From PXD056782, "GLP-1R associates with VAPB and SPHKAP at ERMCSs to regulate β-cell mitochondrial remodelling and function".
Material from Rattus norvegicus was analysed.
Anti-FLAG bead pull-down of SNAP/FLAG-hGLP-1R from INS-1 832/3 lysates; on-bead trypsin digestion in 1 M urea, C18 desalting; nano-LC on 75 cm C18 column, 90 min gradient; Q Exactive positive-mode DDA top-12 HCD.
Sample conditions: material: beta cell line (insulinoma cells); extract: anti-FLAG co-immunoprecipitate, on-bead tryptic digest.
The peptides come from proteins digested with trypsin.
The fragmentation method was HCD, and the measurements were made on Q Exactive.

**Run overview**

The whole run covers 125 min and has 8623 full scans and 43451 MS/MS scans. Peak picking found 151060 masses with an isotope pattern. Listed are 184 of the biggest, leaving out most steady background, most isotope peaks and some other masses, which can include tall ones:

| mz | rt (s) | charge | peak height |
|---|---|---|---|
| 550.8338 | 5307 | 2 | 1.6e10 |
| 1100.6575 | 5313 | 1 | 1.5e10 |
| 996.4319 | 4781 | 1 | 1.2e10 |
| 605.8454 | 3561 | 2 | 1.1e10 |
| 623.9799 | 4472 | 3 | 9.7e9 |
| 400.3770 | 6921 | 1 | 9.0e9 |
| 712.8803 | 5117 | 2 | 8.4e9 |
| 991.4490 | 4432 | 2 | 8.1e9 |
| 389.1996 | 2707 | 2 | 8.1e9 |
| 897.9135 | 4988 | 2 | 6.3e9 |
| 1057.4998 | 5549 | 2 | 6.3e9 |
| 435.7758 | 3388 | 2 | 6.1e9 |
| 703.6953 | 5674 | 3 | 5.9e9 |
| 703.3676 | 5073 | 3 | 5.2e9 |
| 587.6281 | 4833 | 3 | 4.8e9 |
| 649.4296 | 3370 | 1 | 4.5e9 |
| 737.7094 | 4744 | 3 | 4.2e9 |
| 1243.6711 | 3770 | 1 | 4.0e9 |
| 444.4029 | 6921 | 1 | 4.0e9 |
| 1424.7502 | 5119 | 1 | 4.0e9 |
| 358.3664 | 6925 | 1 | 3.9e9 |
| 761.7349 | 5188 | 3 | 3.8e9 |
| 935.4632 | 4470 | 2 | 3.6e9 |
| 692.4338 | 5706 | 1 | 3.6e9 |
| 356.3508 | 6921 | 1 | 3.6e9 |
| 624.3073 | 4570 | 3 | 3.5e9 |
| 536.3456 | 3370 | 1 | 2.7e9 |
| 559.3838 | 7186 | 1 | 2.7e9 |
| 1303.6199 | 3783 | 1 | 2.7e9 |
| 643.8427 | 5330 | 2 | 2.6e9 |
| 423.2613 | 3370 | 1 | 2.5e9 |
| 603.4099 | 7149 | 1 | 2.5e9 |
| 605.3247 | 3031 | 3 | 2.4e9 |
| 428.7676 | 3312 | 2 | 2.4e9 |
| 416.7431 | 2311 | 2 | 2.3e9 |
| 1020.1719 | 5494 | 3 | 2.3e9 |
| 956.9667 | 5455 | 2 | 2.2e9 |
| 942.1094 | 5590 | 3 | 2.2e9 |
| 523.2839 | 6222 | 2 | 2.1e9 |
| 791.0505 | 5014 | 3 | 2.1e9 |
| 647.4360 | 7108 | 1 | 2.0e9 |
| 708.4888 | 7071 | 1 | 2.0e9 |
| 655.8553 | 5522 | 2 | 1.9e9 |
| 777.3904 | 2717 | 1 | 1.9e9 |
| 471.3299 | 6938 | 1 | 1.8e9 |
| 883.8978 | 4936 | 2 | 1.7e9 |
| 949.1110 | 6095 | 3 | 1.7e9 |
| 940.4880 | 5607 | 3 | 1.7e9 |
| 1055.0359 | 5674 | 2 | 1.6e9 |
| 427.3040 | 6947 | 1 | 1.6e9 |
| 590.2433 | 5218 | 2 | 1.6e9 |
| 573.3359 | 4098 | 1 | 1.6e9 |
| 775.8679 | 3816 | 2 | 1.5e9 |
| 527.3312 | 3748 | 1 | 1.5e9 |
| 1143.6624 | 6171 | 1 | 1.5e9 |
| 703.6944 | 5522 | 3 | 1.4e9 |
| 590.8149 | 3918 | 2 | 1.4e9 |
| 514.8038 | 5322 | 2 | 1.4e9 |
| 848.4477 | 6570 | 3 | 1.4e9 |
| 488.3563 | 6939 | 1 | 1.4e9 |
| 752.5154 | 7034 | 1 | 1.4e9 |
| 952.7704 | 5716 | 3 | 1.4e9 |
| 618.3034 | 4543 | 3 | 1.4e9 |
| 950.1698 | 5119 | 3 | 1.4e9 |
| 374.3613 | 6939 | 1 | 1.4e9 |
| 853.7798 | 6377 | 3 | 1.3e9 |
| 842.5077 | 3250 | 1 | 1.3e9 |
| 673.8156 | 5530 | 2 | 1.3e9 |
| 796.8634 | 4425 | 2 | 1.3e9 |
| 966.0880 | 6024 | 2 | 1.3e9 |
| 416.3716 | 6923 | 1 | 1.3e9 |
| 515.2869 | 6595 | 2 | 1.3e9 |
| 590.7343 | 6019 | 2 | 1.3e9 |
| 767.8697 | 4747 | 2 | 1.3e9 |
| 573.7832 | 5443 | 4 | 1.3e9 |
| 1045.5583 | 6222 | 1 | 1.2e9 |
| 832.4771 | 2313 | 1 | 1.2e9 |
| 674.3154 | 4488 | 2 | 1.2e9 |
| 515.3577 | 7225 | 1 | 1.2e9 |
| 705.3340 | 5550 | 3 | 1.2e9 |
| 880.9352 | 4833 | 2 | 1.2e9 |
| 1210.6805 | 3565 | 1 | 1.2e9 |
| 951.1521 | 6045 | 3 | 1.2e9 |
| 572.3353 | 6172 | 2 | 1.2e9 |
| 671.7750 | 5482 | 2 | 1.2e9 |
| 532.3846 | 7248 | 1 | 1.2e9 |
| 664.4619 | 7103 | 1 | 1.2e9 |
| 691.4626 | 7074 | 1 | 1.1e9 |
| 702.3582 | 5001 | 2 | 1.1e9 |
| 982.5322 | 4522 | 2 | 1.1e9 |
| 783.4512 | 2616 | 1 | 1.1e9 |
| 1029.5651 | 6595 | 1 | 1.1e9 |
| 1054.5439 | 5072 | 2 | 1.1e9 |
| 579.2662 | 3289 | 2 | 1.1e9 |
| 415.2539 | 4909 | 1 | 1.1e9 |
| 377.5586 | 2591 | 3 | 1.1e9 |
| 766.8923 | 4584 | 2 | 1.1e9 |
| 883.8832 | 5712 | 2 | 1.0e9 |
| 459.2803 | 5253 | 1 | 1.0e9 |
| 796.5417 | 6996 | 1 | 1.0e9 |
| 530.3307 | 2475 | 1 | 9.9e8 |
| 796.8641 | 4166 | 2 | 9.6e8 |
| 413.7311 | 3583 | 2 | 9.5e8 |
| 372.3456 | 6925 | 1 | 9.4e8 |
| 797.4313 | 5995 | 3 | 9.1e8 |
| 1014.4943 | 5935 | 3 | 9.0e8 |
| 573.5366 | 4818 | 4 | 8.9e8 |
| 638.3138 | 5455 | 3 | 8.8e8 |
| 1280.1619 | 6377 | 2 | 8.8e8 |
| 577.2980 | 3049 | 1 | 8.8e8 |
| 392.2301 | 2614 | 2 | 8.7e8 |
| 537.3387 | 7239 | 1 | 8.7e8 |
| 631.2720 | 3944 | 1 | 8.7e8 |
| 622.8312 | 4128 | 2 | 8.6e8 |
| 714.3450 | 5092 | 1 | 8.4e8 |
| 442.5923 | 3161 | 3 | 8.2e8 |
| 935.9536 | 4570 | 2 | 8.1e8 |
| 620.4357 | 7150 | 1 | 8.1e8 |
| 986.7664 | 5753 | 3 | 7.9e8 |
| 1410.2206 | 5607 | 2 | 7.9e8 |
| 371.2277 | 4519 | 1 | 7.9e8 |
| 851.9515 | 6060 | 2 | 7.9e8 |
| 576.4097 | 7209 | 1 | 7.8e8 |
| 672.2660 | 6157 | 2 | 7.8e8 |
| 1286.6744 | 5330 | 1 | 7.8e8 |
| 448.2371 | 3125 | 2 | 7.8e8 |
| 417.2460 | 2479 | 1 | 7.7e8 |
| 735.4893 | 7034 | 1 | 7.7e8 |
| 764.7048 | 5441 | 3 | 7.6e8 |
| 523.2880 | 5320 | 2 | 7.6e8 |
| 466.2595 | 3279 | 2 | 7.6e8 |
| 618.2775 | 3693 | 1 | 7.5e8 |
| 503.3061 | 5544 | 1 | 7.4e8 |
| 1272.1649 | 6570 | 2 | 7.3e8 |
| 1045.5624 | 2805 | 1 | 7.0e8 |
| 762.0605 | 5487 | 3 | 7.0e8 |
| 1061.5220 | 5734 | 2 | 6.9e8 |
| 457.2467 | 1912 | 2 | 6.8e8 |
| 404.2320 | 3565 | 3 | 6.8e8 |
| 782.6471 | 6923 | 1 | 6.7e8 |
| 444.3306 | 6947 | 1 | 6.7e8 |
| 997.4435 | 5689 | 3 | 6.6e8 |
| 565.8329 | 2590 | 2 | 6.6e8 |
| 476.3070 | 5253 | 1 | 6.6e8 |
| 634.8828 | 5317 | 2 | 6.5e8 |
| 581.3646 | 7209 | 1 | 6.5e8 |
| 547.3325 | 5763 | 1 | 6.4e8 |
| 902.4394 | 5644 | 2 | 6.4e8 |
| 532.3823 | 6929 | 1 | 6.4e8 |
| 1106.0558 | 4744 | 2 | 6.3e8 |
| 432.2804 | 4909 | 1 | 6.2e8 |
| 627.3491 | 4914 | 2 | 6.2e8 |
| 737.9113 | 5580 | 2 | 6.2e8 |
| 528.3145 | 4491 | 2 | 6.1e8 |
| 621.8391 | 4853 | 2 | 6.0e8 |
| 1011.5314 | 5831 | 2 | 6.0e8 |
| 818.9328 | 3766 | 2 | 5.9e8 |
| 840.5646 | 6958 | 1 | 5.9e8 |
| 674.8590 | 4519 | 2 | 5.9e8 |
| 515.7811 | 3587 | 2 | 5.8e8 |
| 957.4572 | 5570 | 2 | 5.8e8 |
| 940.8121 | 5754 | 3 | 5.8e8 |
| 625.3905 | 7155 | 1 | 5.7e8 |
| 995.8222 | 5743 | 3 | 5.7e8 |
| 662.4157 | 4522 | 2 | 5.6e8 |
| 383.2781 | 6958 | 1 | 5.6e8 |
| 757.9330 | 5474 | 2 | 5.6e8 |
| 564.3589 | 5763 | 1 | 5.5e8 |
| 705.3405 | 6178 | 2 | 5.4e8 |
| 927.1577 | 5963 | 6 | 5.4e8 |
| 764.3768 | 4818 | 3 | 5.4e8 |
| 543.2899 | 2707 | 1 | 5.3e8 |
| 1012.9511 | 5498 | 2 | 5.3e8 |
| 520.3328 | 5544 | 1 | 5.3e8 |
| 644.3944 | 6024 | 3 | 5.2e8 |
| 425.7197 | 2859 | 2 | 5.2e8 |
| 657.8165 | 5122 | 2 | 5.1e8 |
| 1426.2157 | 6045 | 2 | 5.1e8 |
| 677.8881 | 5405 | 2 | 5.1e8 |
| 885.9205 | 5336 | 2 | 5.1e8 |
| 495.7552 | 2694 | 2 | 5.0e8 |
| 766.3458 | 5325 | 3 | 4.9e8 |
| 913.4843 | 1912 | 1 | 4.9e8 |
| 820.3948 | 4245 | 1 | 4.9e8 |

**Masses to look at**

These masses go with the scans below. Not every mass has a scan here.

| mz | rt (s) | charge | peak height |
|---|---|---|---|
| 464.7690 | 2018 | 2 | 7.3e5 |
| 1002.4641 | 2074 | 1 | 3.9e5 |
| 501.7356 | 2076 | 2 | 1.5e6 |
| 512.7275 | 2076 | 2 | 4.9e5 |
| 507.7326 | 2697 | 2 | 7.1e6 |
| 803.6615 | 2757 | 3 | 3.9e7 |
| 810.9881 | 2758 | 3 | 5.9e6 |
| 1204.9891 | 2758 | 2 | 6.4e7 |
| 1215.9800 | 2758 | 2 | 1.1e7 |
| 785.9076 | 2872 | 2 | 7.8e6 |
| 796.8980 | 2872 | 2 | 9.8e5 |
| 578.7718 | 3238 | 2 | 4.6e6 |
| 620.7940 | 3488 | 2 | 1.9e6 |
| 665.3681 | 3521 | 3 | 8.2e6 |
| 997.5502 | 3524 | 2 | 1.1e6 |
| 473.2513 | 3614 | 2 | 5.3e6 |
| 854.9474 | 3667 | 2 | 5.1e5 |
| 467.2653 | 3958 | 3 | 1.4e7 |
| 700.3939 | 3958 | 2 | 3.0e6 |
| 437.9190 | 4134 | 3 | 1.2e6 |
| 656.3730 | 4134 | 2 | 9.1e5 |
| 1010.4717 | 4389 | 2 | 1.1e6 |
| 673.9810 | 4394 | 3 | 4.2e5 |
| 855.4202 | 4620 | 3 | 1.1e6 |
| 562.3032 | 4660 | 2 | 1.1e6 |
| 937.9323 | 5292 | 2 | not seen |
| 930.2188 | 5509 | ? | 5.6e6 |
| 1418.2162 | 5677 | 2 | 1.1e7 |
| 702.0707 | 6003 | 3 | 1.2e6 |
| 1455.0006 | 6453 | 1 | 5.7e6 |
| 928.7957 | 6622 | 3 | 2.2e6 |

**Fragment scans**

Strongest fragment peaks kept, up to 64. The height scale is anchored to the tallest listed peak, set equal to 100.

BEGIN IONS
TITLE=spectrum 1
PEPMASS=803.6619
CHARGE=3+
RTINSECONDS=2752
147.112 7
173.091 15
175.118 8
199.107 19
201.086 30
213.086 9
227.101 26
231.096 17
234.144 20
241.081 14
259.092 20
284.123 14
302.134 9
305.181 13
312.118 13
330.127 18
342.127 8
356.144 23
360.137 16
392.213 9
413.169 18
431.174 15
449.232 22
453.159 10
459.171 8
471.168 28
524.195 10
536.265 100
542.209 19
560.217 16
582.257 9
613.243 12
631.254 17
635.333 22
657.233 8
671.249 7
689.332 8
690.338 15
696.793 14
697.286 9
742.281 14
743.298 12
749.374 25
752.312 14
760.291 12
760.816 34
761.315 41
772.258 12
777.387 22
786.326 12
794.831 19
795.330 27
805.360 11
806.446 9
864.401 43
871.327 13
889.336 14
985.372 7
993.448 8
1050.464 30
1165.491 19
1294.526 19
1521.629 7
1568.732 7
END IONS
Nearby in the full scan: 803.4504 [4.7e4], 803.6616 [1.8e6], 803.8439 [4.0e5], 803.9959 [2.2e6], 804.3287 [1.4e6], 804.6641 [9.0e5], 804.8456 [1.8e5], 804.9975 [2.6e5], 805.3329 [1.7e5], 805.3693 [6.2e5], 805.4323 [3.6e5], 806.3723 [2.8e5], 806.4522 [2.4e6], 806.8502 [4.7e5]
Sequence: AETEEAEEPEEDGEDNVSGSASK
Certainty: 0.99
Explained peaks:
ion	m/z
y6	536.265
y9	864.401
y15 2+ 13C	761.315
y15 2+	760.816
b2	201.086
y11	1050.464
int(PEED)	471.168
int(EP)	227.101
y8	749.374
int(EEP)	356.144
y5	449.232
y7	635.333
int(EE)	259.092
y2	234.144
y12	1165.491
y13	1294.526
b5-H2O	542.209
int(EP-CO)	199.107
b4-H2O	413.169
int(EEA)	330.127
int(ET)	231.096
b6	631.254
b5	560.217
int(ETE)	360.137
a2	173.091
b4	431.174
b7-H2O	742.281
b8	889.336
b3-H2O	284.123
int(EE-H2O)	241.081
y3	305.181
int(EEA-H2O)	312.118
b8-H2O	871.327
b7	760.291
b6-H2O	613.243
int(ET-H2O)	213.086
y4	392.213
b3	302.134
y10	993.448
int(ETE-H2O)	342.127
int(EEAE)	459.171
int(PEEDGE)	657.233
y1	147.112

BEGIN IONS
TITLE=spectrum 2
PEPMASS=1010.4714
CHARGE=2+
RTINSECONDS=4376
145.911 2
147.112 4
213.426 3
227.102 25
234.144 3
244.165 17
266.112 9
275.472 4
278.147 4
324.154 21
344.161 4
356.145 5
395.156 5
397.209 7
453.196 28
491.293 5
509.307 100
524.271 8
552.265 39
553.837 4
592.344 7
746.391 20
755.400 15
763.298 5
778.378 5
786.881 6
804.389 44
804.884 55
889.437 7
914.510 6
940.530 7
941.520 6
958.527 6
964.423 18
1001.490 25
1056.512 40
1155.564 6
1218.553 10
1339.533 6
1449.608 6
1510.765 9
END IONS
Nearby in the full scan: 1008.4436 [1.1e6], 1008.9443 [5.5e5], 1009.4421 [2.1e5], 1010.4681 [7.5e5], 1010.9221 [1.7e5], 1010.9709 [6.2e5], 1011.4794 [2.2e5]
Sequence: EGPEPPEEVPAPTT[Phospho]PPAPK
Certainty: 0.85
Alternatives: EGPEPPEEVPAPT[Phospho]TPPAPK (0.05)
Explained peaks, taking the likeliest candidate:
ion	m/z
y5	509.307
y15 2+ 13C	804.884
y15 2+	804.389
y10	1056.512
int(PPEEV)	552.265
int(EPPE)	453.196
int(PE)	227.102
int(PEP)	324.154
b9	964.423
y2	244.165
y15-H3PO4 2+	755.400
b3-H2O	266.112
y6-H3PO4	592.344
int(EVPA)	397.209
y11	1155.564
y10-H3PO4	958.527
b4-H2O	395.156
int(PEE)	356.145
y1	147.112

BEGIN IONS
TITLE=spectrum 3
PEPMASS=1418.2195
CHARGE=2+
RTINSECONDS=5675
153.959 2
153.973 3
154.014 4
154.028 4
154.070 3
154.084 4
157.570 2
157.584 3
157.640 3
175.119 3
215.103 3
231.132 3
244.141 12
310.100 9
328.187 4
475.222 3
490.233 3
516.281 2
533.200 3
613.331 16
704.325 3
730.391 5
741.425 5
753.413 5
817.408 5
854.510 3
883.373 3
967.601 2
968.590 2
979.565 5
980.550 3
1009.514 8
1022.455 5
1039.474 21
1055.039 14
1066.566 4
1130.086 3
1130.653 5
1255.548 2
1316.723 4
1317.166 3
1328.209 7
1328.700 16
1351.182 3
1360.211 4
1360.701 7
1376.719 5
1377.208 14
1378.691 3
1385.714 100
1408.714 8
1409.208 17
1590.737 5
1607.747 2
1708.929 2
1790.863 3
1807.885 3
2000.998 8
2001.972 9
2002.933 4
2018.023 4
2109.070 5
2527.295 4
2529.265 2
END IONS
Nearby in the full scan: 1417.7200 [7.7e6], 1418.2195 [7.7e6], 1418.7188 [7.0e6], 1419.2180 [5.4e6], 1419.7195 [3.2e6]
Sequence: unidentified

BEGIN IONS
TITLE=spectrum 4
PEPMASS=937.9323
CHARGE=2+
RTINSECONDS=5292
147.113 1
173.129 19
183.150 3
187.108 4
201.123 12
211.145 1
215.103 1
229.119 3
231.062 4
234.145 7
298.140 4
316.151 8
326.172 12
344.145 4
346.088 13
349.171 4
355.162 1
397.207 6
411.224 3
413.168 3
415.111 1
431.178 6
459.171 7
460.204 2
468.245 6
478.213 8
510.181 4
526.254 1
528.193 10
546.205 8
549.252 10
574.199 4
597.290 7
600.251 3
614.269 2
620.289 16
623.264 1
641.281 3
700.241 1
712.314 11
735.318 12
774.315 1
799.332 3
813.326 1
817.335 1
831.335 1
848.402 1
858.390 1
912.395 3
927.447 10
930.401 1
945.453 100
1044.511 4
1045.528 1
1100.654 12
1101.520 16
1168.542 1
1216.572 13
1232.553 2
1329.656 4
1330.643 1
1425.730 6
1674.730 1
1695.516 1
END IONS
Sequence: SLDDDLDGVPLDAAEDSK
Certainty: 0.99
Explained peaks:
ion	m/z
y9	945.453
a2	173.129
y6	620.289
y12	1216.572
int(DDD)	346.088
b2	201.123
int(PLD)	326.172
y7	735.318
b5-H2O	528.193
y5	549.252
y9-H2O	927.447
b5	546.205
y4	478.213
b3	316.151
y2	234.145
int(LDDD)	459.171
int(PLDAAE)	597.290
b4	431.178
int(PLDA)	397.207
int(PLDAA)	468.245
y3	349.171
y10	1044.511
int(LDD)	344.145
y13	1329.656
int(DD)	231.062
b3-H2O	298.140
b4-H2O	413.168
int(LD)	229.119
b6-H2O	641.281
int(PL-CO)	183.150
b9-H2O	912.395
y4-H2O	460.204
y1	147.113
y8	848.402
b9	930.401
b8	831.335
int(PL)	211.145
y16	1674.730
b8-H2O	813.326
b7	774.315

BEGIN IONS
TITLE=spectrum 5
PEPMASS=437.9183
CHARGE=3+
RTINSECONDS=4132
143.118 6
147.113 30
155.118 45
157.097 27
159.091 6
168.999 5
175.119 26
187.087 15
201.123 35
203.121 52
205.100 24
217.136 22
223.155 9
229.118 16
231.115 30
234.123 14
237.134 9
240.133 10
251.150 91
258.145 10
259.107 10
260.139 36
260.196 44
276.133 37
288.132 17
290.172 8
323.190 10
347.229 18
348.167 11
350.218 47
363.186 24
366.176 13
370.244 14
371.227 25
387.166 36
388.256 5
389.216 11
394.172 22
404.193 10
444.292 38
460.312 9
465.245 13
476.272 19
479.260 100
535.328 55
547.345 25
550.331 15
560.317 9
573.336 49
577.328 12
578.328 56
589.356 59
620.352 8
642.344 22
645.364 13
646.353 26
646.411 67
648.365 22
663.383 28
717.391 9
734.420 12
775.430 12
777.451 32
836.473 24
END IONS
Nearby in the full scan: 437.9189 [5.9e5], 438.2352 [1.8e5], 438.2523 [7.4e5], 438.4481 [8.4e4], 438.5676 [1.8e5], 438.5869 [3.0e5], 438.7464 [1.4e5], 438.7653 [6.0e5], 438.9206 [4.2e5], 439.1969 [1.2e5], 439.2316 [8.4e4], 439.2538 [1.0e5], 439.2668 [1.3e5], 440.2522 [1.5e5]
Sequence: LHVEVAQFQLK
Certainty: 0.99
Explained peaks:
ion	m/z
b4	479.260
b2	251.150
b5	578.328
y4	535.328
b3	350.218
y2	260.196
y1	147.113
y5	663.383
y5-NH3	646.353
y3-NH3	371.227
a5	550.331
y3-H2O	370.244
int(HVE)	366.176
int(HVEV)	465.245
y6	734.420
int(HVE-H2O)	348.167
b7 2+	389.216
b4 2+	240.133
int(QFQ)	404.193
b5-H2O	560.317
a2	223.155
y6-NH3	717.391
y3	388.256

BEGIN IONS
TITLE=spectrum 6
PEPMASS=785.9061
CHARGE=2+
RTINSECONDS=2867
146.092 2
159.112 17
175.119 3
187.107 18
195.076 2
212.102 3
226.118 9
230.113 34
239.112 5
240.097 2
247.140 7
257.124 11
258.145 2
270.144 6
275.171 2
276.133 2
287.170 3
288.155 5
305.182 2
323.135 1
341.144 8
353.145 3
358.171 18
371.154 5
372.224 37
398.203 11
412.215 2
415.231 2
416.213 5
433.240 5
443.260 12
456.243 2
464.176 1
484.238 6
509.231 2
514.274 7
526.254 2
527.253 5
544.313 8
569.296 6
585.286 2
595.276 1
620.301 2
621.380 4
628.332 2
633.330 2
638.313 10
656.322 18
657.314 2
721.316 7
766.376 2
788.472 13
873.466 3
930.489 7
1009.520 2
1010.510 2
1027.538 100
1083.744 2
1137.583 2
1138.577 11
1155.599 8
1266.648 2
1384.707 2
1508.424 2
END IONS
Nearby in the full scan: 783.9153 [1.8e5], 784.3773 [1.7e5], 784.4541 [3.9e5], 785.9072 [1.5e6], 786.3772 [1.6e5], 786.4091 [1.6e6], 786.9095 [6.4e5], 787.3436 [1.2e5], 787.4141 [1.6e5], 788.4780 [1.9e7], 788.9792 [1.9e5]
Sequence: SVTQQPGSEITAPQK
Certainty: 0.99
Explained peaks:
ion	m/z
y10	1027.538
y3	372.224
int(TQ)	230.113
int(TQQ)	358.171
b2	187.107
a2	159.112
y4	443.260
int(QQ)	257.124
y11-NH3	1138.577
b4-H2O	398.203
int(QP)	226.118
y11	1155.599
y5	544.313
y10 2+	514.274
y9	930.489
int(PGSEI)	484.238
b3-H2O	270.144
y11-H2O 2+	569.296
int(PGSE)	371.154
b3	288.155
b4	416.213
int(TQ-H2O)	212.102
y8	873.466
y10-NH3	1010.510
int(PGSEIT)	585.286
y13	1384.707
y2	275.171
y11-H2O	1137.583
y12-H2O 2+	633.330
y2-NH3	258.145

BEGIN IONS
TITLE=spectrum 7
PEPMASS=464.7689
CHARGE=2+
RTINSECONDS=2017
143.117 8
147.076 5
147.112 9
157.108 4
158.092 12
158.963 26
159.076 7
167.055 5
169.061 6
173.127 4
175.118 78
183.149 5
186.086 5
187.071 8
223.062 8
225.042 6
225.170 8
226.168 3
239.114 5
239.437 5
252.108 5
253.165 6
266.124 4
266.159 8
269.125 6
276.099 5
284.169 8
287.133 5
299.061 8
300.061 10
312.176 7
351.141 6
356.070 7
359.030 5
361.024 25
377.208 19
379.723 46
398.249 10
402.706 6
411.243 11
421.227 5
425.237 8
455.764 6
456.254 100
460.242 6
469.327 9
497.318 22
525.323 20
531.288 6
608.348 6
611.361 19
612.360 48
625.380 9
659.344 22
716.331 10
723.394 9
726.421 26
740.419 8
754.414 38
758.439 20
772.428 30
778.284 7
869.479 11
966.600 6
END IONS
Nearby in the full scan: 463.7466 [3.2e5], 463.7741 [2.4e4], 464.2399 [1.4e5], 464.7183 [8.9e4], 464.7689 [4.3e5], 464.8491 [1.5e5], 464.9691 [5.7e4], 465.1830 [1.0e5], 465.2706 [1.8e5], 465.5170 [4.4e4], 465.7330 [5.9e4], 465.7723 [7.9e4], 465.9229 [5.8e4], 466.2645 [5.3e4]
Sequence: RLQVQER
Certainty: 0.99
Explained peaks:
ion	m/z
parent-NH3 2+	456.254
y1	175.118
b6	754.414
y6	772.428
a6	726.421
y5	659.344
b4	497.318
y1-NH3	158.092
b3	398.249
b5	625.380
b5-NH3	608.348
y4	531.288
b2-NH3	253.165
parent-H2O 2+	455.764
y2-NH3	287.133
y1-H2O	157.108

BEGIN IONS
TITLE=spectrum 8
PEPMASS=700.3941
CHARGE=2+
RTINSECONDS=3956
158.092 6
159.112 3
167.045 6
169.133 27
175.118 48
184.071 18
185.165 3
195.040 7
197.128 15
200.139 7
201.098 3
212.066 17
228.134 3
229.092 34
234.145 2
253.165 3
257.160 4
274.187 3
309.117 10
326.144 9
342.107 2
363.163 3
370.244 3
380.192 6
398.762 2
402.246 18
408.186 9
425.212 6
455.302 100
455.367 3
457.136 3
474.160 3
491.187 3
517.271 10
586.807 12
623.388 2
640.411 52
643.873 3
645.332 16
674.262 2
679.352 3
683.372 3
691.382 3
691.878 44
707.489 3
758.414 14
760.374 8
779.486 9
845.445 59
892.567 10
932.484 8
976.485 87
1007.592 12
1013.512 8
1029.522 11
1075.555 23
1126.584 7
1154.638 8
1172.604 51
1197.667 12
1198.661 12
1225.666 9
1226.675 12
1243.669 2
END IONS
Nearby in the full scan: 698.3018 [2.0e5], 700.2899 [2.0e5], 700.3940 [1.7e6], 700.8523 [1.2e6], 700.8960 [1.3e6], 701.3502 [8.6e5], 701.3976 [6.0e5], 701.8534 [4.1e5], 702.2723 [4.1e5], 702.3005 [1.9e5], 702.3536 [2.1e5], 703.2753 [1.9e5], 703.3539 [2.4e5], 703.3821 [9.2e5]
Sequence: NNFDLRPGVIVR
Certainty: 0.99
Explained peaks:
ion	m/z
y8 2+	455.302
y6	640.411
y1	175.118
parent-NH3 2+	691.878
b2	229.092
b2-NH3	212.066
a11 13C	1198.661
a11	1197.667
b11 13C	1226.675
y9-NH3	1007.592
y8-NH3	892.567
b11	1225.666
y7-NH3	779.486
b6	760.374
b9	1013.512
y1-NH3	158.092
y2-NH3	257.160
a2	201.098
y2	274.187
parent-H2O 2+	691.382
b4	491.187
y3-NH3	370.244
b4-NH3	474.160
y7 2+	398.762
y6-NH3	623.388
Likely interfering peptide: NNPVMSLQDQVR, charge 2, m/z 700.85; its peaks: b3 326.144, y3 402.246, b4 425.212, y4 517.271, y5 645.332, y6 758.414, y7 845.445, y8 976.485, y9 1075.555, y10 1172.604

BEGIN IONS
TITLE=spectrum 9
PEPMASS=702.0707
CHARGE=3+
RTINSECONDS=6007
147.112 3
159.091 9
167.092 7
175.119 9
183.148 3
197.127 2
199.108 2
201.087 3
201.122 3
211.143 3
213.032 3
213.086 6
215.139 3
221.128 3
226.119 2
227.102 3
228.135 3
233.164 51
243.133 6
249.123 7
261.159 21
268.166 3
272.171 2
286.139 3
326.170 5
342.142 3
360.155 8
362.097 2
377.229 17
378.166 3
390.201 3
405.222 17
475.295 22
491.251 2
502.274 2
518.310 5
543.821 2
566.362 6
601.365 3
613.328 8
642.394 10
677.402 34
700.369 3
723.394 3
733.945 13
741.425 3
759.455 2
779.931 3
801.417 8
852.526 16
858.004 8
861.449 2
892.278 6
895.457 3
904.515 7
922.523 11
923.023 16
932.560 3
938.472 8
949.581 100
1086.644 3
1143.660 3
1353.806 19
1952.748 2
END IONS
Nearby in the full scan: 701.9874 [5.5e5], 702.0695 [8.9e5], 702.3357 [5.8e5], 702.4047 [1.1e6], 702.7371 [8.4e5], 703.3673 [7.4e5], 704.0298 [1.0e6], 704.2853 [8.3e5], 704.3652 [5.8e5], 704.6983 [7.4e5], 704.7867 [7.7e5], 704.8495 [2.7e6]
Sequence: FLETFLPLGHPPLPGSLLR
Certainty: 0.99
Explained peaks:
ion	m/z
y9	949.581
a2	233.164
y13 2+	677.402
y9 2+	475.295
b2	261.159
y13	1353.806
int(PLGH)	405.222
y8	852.526
y17 2+ 13C	923.023
y14 2+	733.945
y17 2+	922.523
y6	642.394
y1	175.119
y16 2+	858.004
int(ETF-H2O)	360.155
int(TF)	249.123
int(LE)	243.133
y9-NH3	932.560
int(LP-CO)	183.148
int(LE-CO)	215.139
y11	1143.660
int(ETF)	378.166
b3	390.201
y10	1086.644
int(LP)	211.143
int(PLG)	268.166
int(SL)	201.122
int(TF-CO)	221.128
b4	491.251
int(PLGHP)	502.274
y10 2+	543.821

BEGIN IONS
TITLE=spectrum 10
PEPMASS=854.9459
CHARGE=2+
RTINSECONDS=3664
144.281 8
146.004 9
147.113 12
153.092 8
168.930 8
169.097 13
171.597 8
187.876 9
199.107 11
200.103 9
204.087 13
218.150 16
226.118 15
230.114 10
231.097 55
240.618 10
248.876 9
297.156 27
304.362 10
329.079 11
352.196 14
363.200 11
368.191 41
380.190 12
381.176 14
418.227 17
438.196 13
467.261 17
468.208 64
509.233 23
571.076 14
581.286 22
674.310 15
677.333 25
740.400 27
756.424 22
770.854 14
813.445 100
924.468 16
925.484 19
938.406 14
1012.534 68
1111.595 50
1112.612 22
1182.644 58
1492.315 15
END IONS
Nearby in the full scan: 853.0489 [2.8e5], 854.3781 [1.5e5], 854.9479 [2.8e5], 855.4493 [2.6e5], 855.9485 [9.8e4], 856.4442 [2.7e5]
Sequence: ETPAGAAVAQGPGLAAEAK
Certainty: 0.99
Explained peaks:
ion	m/z
y9	813.445
y11	1012.534
y13	1182.644
b2	231.097
y12	1111.595
int(PAGAA)	368.191
int(PAGA)	297.156
b6-H2O	509.233
y8	756.424
int(PAGAAV)	467.261
y4	418.227
y2	218.150
y10-NH3	924.468
int(PAG)	226.118
b4-H2O	381.176
b5-H2O	438.196
int(PA)	169.097
y1	147.113
int(TP)	199.107
int(AQ)	200.103

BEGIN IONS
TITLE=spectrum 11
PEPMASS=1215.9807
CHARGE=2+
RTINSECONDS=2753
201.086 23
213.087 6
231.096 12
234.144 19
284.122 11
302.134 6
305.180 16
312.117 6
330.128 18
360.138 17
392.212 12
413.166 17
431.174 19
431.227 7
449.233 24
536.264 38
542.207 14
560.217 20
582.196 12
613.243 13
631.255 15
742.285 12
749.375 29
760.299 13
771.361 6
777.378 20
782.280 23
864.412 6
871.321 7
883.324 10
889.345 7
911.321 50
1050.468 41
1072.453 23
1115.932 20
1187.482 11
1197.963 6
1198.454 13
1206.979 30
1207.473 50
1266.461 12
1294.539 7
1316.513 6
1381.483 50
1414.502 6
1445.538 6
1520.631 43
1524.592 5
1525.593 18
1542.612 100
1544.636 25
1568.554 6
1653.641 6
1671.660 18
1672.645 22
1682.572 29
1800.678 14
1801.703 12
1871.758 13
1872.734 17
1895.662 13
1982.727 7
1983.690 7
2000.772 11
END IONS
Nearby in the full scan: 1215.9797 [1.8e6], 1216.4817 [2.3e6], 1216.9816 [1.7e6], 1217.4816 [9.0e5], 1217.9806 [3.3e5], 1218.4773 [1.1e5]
Compared with scan 1, the neutral mass is about 21.98 Da heavier. The peaks in common include that scan's y3, y4, y5, y6, y8, y9, y11 and y13.
Sequence: AETEEAEEPEEDGEDNVSGSASK plus a sodium ion in place of a proton (+21.982 Da), site not determined
Certainty: 0.90
Explained peaks:
ion	m/z
y15	1542.612
parent-NH3 2+	1207.473
b12	1381.483
y11	1050.468
y6	536.264
parent-H2O 2+	1206.979
b15	1682.572
y8	749.375
y5	449.233
b2	201.086
y21 2+	1115.932
b5	560.217
y2	234.144
b4	431.174
y16	1671.660
y15-NH3	1525.593
int(EEA)	330.128
b4-H2O	413.166
int(ETE)	360.138
y3	305.180
b6	631.255
y17	1800.678
b5-H2O	542.207
b7	760.299
b6-H2O	613.243
b17	1895.662
b7-H2O	742.285
int(ET)	231.096
y4	392.212
b11	1266.461
y19	2000.772
b3-H2O	284.122
b8	889.345
b8-H2O	871.321
b18	1982.727
y13	1294.539
y5-H2O	431.227
y16-H2O	1653.641
y9	864.412
int(ET-H2O)	213.087
b3	302.134
int(EEA-H2O)	312.117
y15-H2O	1524.592

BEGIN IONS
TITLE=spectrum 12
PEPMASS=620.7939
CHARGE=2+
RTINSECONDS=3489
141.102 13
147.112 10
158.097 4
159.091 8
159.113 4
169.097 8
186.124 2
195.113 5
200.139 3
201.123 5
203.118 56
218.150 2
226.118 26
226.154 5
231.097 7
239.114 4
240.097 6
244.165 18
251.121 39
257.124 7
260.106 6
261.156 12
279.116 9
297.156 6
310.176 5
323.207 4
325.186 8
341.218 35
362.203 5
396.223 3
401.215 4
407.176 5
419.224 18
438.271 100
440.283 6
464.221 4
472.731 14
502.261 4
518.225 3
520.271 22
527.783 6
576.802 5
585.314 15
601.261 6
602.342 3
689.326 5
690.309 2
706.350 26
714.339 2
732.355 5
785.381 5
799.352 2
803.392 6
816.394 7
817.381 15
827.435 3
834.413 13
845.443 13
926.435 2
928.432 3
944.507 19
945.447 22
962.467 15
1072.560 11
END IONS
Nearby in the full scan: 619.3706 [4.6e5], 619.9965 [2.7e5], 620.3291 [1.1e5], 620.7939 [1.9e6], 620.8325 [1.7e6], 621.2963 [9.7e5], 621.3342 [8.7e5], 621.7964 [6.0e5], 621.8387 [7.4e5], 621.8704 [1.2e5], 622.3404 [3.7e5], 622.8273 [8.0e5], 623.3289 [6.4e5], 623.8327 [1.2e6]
Sequence: FMQQWTGTNK
Certainty: 0.99
Explained peaks:
ion	m/z
a2	251.121
y6	706.350
y5	520.271
y8-NH3	945.447
y4	419.224
y8	962.467
y7-NH3	817.381
y8-H2O 2+	472.731
y7	834.413
y2	261.156
y1	147.112
b2	279.116
immonium W	159.091
y7-H2O	816.394
y6-NH3	689.326
b3	407.176
y3	362.203
y5-H2O	502.261
y4-H2O	401.215

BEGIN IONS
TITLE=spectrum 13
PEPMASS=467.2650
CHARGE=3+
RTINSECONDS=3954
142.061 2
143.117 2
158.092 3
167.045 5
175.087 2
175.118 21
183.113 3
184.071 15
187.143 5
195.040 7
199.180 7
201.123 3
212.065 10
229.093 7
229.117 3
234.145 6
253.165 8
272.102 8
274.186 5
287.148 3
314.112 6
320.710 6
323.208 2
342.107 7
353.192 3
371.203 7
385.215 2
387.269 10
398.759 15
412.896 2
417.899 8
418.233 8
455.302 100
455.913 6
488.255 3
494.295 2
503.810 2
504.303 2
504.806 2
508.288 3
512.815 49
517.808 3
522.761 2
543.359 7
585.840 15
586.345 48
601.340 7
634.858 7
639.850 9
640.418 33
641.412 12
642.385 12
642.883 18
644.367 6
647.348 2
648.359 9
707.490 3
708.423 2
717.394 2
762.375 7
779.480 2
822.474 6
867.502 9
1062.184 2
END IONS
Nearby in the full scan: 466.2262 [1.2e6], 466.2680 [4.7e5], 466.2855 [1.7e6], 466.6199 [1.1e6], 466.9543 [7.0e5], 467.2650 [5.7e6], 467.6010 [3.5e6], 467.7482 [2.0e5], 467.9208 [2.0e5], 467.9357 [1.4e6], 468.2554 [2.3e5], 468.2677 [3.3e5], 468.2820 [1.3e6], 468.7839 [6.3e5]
The same neutral mass as scan 8, at another charge and at about the same time. The peaks in common include scan 8's b2, y1, y2, y6, y7 2+ and y8 2+.
Sequence: NNFDLRPGVIVR
Certainty: 0.99
Explained peaks:
ion	m/z
y8 2+	455.302
y9 2+	512.815
y10 2+	586.345
y6	640.418
y1	175.118
y7 2+	398.759
b2-NH3	212.065
y3	387.269
y11-NH3 2+	634.858
y5	543.359
b2	229.093
y6 2+	320.710
y2	274.186
int(DL-CO)	201.123
y1-NH3	158.092
int(DL)	229.117
y7-NH3	779.480
y9-NH3 2+ 13C	504.806
y9-NH3 2+	504.303
y9-H2O 2+	503.810

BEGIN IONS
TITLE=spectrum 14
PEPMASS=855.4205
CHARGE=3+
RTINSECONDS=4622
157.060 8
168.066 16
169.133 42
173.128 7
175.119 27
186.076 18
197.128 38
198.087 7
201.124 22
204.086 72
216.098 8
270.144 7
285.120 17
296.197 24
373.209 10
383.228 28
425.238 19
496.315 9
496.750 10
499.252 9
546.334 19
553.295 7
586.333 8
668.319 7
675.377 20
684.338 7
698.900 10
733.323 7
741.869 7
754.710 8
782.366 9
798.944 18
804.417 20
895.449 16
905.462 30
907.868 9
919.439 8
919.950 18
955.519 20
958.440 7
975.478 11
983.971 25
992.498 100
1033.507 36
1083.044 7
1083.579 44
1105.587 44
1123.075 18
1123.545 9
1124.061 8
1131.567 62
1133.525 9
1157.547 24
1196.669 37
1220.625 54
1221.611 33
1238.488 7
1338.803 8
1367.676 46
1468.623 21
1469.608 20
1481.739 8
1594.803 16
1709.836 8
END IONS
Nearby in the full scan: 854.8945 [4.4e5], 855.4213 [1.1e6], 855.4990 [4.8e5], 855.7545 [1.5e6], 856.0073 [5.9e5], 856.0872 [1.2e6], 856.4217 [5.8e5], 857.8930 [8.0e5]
Sequence: SSQPVVEQDNLFDISTEEGSVKR
Certainty: 0.99
Explained peaks:
ion	m/z
y9	992.498
y20 2+	1131.567
y11	1220.625
y12	1367.676
y10	1105.587
int(PV-CO)	169.133
int(PV)	197.128
y18 2+	1033.507
y8	905.462
y1	175.119
y17 2+	983.971
int(PVV)	296.197
int(IS)	201.124
y7	804.417
y6	675.377
int(PVVE)	425.238
y5	546.334
b3-H2O	285.120
y14	1594.803
y9-NH3	975.478
y9 2+	496.750
b5	499.252
int(SQ)	216.098
b2-H2O	157.060
y15	1709.836
y16 2+	919.439
y20 3+	754.710
y10 2+	553.295
y19 2+	1083.044
int(IS-CO)	173.128
int(PVVEQD)	668.319
y12 2+	684.338
int(SQ-H2O)	198.087

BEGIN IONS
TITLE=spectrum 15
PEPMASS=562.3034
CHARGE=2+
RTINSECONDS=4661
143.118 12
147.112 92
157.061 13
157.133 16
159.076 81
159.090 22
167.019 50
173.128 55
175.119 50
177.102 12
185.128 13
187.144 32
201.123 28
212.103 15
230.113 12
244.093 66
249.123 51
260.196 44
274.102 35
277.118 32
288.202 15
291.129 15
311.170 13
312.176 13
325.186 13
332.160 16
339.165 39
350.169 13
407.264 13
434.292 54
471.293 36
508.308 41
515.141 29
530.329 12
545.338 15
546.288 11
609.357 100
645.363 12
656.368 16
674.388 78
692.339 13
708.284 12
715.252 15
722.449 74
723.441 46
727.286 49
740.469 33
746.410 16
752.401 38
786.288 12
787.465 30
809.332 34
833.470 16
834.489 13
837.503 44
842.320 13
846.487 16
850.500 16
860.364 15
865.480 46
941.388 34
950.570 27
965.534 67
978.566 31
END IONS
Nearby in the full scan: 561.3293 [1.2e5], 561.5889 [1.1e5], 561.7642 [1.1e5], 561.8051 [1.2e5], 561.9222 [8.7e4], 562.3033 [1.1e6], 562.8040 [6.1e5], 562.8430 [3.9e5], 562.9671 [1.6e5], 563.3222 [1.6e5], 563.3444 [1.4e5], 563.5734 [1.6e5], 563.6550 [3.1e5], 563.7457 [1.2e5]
Sequence: SADQLTTFLK
Certainty: 0.99
Explained peaks:
ion	m/z
y5	609.357
y1	147.112
b2	159.076
y6	722.449
y8	965.534
y2	260.196
y4	508.308
b3	274.102
int(TTF-H2O)	332.160
y7	850.500
y7-NH3	833.470
int(TTF)	350.169
y3	407.264

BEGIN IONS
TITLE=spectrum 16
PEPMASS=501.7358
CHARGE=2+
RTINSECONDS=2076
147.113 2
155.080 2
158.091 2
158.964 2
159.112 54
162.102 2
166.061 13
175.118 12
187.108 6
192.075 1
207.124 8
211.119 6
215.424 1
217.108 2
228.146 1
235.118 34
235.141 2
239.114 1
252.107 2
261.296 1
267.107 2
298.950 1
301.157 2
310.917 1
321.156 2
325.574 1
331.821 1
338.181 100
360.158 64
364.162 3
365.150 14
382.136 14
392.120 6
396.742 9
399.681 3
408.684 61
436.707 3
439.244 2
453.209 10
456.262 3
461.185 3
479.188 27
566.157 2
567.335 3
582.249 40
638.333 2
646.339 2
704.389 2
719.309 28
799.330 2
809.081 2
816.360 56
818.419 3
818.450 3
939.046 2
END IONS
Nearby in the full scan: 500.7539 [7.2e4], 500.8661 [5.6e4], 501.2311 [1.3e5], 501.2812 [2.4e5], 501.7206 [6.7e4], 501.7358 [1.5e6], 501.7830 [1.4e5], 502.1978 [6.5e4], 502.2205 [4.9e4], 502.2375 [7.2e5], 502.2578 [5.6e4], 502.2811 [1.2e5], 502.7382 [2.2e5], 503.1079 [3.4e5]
Sequence: SVPHEDYR
Certainty: 0.99
Explained peaks:
ion	m/z
y2	338.181
y5 2+	360.158
y6 2+	408.684
y6	816.360
a2	159.112
y4	582.249
int(PH)	235.118
y5	719.309
int(PHED)	479.188
int(HED)	382.136
y1	175.118
y3	453.209
int(PH-CO)	207.124
b2	187.108
int(PHE)	364.162
y6-H2O 2+	399.681
y6-NH3	799.330
int(HE)	267.107
y2-NH3	321.156
y1-NH3	158.091
int(HE-CO)	239.114

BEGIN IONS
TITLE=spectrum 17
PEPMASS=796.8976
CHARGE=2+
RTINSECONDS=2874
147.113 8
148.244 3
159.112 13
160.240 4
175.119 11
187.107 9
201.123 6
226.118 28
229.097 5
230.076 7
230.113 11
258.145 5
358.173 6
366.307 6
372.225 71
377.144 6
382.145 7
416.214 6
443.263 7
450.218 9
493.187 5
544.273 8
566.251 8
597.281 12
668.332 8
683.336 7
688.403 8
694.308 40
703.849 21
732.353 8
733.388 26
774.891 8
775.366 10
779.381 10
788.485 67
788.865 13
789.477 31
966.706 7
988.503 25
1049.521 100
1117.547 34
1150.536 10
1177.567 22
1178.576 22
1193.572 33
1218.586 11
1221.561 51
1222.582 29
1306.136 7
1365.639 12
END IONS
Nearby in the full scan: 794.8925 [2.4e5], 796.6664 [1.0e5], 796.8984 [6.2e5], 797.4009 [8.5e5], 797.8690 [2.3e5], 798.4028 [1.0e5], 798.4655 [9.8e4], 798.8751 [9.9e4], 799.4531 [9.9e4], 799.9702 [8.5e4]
Sequence: SVTQQPGSEITAPQK with a sodium ion in place of a proton (+21.982 Da); the site is not settled
Certainty: 0.40
Explained peaks:
ion	m/z
y10	1049.521
y3	372.225
b12	1221.561
a12	1193.572
y13 2+	703.849
a2	159.112
b11	1150.536
b2	187.107
y1	147.113
b5	544.273
y4	443.263
b4	416.214
int(TQQ)	358.173
y2-NH3	258.145

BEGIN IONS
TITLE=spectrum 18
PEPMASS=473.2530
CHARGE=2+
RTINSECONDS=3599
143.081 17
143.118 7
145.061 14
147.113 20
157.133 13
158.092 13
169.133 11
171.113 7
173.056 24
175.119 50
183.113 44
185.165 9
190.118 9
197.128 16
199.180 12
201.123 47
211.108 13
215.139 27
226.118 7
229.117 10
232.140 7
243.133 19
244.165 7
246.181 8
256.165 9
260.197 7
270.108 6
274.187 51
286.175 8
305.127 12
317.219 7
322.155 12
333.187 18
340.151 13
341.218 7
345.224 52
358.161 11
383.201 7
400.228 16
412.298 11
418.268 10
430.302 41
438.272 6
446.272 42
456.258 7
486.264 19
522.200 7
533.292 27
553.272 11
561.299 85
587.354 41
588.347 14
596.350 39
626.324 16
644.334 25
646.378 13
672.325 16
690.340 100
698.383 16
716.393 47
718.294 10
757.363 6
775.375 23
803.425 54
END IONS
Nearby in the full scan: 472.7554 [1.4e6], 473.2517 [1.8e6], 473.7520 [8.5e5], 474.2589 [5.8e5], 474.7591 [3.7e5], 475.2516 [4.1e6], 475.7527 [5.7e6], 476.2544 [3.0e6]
Sequence: AALEDLTGR
Certainty: 0.99
Explained peaks:
ion	m/z
y6	690.340
y5	561.299
y7	803.425
y1	175.119
y4	446.272
y3	333.187
b2	143.081
y6-H2O	672.325
y1-NH3	158.092
int(LED-H2O)	340.151
int(LED)	358.161
b3	256.165
y2	232.140

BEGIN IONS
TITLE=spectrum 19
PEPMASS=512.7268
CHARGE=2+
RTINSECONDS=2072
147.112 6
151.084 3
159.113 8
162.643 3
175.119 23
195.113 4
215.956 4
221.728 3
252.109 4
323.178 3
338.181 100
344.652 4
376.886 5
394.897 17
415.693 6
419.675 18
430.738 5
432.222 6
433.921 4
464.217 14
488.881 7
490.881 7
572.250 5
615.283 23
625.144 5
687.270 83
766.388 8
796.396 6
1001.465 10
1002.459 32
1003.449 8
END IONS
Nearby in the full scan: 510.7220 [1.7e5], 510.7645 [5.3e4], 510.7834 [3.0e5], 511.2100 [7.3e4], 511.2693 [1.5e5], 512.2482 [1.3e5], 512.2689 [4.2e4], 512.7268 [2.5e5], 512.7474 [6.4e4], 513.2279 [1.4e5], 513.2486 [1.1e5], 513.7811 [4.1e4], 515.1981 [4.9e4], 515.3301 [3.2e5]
Relative to scan 16, the neutral mass is about 21.98 Da heavier. Recurring here: scan 16's y1 and y2. Shifted by that mass, divided by the ion's charge: that scan's y6 2+ to 419.675.
Sequence: SVPHEDYR, carrying a sodium ion in place of a proton (+21.982 Da) at an undetermined site
Certainty: 0.90
Explained peaks:
ion	m/z
y2	338.181
b6	687.270
y1	175.119
y6 2+	419.675
a2	159.113
b5	572.250

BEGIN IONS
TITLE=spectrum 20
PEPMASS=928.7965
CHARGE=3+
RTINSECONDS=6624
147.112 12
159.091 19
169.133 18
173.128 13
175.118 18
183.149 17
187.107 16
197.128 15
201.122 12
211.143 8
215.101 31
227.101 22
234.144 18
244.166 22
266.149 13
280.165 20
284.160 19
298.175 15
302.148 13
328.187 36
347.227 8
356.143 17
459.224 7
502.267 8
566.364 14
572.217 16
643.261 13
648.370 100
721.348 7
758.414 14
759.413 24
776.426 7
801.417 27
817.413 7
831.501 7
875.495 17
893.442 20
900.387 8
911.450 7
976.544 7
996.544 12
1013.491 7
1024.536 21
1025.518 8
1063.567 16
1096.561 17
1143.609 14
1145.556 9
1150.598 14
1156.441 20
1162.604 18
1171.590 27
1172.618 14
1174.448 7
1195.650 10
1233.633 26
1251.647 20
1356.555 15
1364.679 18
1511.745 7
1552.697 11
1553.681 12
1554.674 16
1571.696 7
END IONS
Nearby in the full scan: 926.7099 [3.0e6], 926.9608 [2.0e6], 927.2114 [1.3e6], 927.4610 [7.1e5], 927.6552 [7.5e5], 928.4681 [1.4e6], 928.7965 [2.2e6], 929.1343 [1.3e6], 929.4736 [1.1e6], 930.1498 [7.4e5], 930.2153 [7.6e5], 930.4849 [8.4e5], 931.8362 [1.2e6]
Sequence: ADAPEEWTAVTTFLTSSTVQPGFLSK with an M+1 precursor
Certainty: 0.90
Explained peaks:
ion	m/z
y6	648.370
y12-H2O	1233.633
y7-NH3	759.413
y12	1251.647
immonium W	159.091
y2	234.144
y8	875.495
int(PEE)	356.143
y10	1063.567
y7-H2O	758.414
y11	1150.598
int(PGF)	302.148
y1	147.112
int(PGFLS)	502.267
y3	347.227
y7	776.426
y9	976.544

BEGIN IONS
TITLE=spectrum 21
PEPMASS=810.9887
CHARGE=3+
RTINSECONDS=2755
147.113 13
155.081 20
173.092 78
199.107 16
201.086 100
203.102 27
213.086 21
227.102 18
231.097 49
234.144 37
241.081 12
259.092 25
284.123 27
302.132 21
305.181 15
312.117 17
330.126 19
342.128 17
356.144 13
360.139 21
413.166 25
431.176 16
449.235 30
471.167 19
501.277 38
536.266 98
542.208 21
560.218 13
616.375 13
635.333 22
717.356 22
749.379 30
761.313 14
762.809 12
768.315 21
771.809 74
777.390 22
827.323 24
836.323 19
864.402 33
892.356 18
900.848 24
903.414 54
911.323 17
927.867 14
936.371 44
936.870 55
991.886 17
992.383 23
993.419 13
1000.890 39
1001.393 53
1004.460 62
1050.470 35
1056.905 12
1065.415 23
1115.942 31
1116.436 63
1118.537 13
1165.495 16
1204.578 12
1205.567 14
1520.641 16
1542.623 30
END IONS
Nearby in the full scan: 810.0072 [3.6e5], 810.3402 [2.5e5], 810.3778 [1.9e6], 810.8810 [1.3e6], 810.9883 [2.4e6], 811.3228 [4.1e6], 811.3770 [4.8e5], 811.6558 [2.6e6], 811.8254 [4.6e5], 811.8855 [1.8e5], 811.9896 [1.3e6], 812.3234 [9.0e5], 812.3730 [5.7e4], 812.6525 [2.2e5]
The same neutral mass as scan 11, at another charge and at about the same time. A modification may sit on another residue here, which would move the fragments between the two sites. Shared peaks include that scan's y2, y3, y5, y6, y8, y9, y11 and y21 2+.
Sequence: AETEEAEEPEEDGEDNVSGSASK with a sodium ion in place of a proton (+21.982 Da); the site is not settled
Certainty: 0.90
Explained peaks:
ion	m/z
b2	201.086
y6	536.266
a2	173.092
y21 2+ 13C	1116.436
y18 2+ 13C	936.870
y19 2+ 13C	1001.393
int(ET)	231.097
y18 2+	936.371
y19 2+	1000.890
y2	234.144
y11	1050.470
y9	864.402
y21 2+	1115.942
y8	749.379
y5	449.235
b3-H2O	284.123
int(ET-CO)	203.102
b4-H2O	413.166
int(EE)	259.092
y16-H2O 2+	827.323
y17 2+	900.848
y19-NH3 2+	992.383
y20 2+	1065.415
y7	635.333
int(ET-H2O)	213.086
b3	302.132
int(ETE)	360.139
b5-H2O	542.208
y16 2+	836.323
int(PE)	227.102
b8	911.323
int(ETE-H2O)	342.128
y19-H2O 2+	991.886
b4	431.176
y12	1165.495
int(PE-CO)	199.107
y15	1520.641
y3	305.181
y18-NH3 2+	927.867
y1	147.113
b5	560.218
int(PEE)	356.144
int(EE-H2O)	241.081
y20-NH3 2+	1056.905

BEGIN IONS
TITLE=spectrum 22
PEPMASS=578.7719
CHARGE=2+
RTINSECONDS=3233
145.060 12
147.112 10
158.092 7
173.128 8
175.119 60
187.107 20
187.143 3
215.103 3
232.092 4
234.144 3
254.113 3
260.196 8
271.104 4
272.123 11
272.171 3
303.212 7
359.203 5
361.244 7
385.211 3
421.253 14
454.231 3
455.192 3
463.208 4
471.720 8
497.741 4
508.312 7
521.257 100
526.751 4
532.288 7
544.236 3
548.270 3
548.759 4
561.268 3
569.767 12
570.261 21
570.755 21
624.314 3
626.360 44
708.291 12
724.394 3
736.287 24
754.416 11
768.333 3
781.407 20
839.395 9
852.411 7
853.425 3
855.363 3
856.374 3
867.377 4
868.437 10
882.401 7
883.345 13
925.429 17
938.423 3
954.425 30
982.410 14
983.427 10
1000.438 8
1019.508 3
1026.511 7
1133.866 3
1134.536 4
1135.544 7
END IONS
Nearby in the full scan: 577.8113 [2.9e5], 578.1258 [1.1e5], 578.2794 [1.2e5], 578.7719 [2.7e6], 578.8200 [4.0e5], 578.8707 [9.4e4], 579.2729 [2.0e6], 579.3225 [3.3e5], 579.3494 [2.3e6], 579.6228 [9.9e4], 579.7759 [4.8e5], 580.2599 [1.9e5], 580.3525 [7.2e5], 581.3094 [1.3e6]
Sequence: unassigned

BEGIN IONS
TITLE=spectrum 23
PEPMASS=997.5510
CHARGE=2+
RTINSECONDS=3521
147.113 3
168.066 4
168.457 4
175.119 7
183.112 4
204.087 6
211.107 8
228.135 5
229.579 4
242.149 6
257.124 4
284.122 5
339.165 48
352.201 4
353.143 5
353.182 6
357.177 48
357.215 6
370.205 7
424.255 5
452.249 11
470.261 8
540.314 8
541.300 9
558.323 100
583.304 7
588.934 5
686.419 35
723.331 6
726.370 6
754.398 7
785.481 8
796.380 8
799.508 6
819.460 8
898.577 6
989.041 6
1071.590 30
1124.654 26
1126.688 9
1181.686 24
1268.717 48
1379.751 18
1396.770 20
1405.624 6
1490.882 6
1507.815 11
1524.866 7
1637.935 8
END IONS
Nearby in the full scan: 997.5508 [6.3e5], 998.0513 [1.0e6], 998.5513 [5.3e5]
Sequence: EVQLQQSGPELVKPGASVK
Certainty: 0.99
Explained peaks:
ion	m/z
y6	558.323
y13	1268.717
b3-H2O	339.165
b3	357.177
y7	686.419
y11	1124.654
y12	1181.686
y14	1396.770
y14-NH3	1379.751
b4-H2O	452.249
y15-NH3	1507.815
y6-NH3	541.300
y16 2+	819.460
b2-H2O	211.107
y8	785.481
y16	1637.935
b7-NH3	796.380
y6-H2O	540.314
b4	470.261
y15	1524.866
int(QLQ)	370.205
y15-NH3 2+	754.398
parent-NH3 2+	989.041
y9	898.577
int(QL)	242.149
b6	726.370
int(VQ)	228.135
int(GPE)	284.122
int(QQ)	257.124
y1	147.113

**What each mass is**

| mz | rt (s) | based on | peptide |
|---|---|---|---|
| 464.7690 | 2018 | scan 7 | RLQVQER |
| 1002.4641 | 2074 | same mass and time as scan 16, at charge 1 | SVPHEDYR |
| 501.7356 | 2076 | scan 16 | SVPHEDYR |
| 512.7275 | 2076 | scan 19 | SVPHEDYR with a sodium ion in place of a proton (+21.982 Da) (unlocalised) |
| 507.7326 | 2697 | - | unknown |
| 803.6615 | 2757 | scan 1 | AETEEAEEPEEDGEDNVSGSASK |
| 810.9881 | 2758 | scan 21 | AETEEAEEPEEDGEDNVSGSASK and a sodium ion in place of a proton (+21.982 Da), position not fixed by the fragments |
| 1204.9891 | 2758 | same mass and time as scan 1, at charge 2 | AETEEAEEPEEDGEDNVSGSASK |
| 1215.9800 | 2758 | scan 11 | AETEEAEEPEEDGEDNVSGSASK with a sodium ion in place of a proton (+21.982 Da) (unlocalised) |
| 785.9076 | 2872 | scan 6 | SVTQQPGSEITAPQK |
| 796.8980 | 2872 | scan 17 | SVTQQPGSEITAPQK, carrying a sodium ion in place of a proton (+21.982 Da) at an undetermined site (only a guess) |
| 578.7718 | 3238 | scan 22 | unknown |
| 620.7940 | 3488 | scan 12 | FMQQWTGTNK |
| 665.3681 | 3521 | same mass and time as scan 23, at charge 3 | EVQLQQSGPELVKPGASVK |
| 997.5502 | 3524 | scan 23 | EVQLQQSGPELVKPGASVK |
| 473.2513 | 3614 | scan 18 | AALEDLTGR |
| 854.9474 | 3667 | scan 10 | ETPAGAAVAQGPGLAAEAK |
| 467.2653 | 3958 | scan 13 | NNFDLRPGVIVR |
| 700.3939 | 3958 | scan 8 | NNFDLRPGVIVR |
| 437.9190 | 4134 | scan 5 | LHVEVAQFQLK |
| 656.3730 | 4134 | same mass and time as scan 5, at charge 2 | LHVEVAQFQLK |
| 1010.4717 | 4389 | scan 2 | EGPEPPEEVPAPTT[Phospho]PPAPK (site uncertain) |
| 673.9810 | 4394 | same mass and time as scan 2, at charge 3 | EGPEPPEEVPAPTT[Phospho]PPAPK (site uncertain) |
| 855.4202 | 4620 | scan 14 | SSQPVVEQDNLFDISTEEGSVKR |
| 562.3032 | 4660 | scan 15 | SADQLTTFLK |
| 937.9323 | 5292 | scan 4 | SLDDDLDGVPLDAAEDSK |
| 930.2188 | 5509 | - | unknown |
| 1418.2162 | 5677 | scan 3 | unknown |
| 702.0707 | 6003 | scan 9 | FLETFLPLGHPPLPGSLLR |
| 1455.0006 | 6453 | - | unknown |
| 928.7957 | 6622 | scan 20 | ADAPEEWTAVTTFLTSSTVQPGFLSK with an M+1 precursor |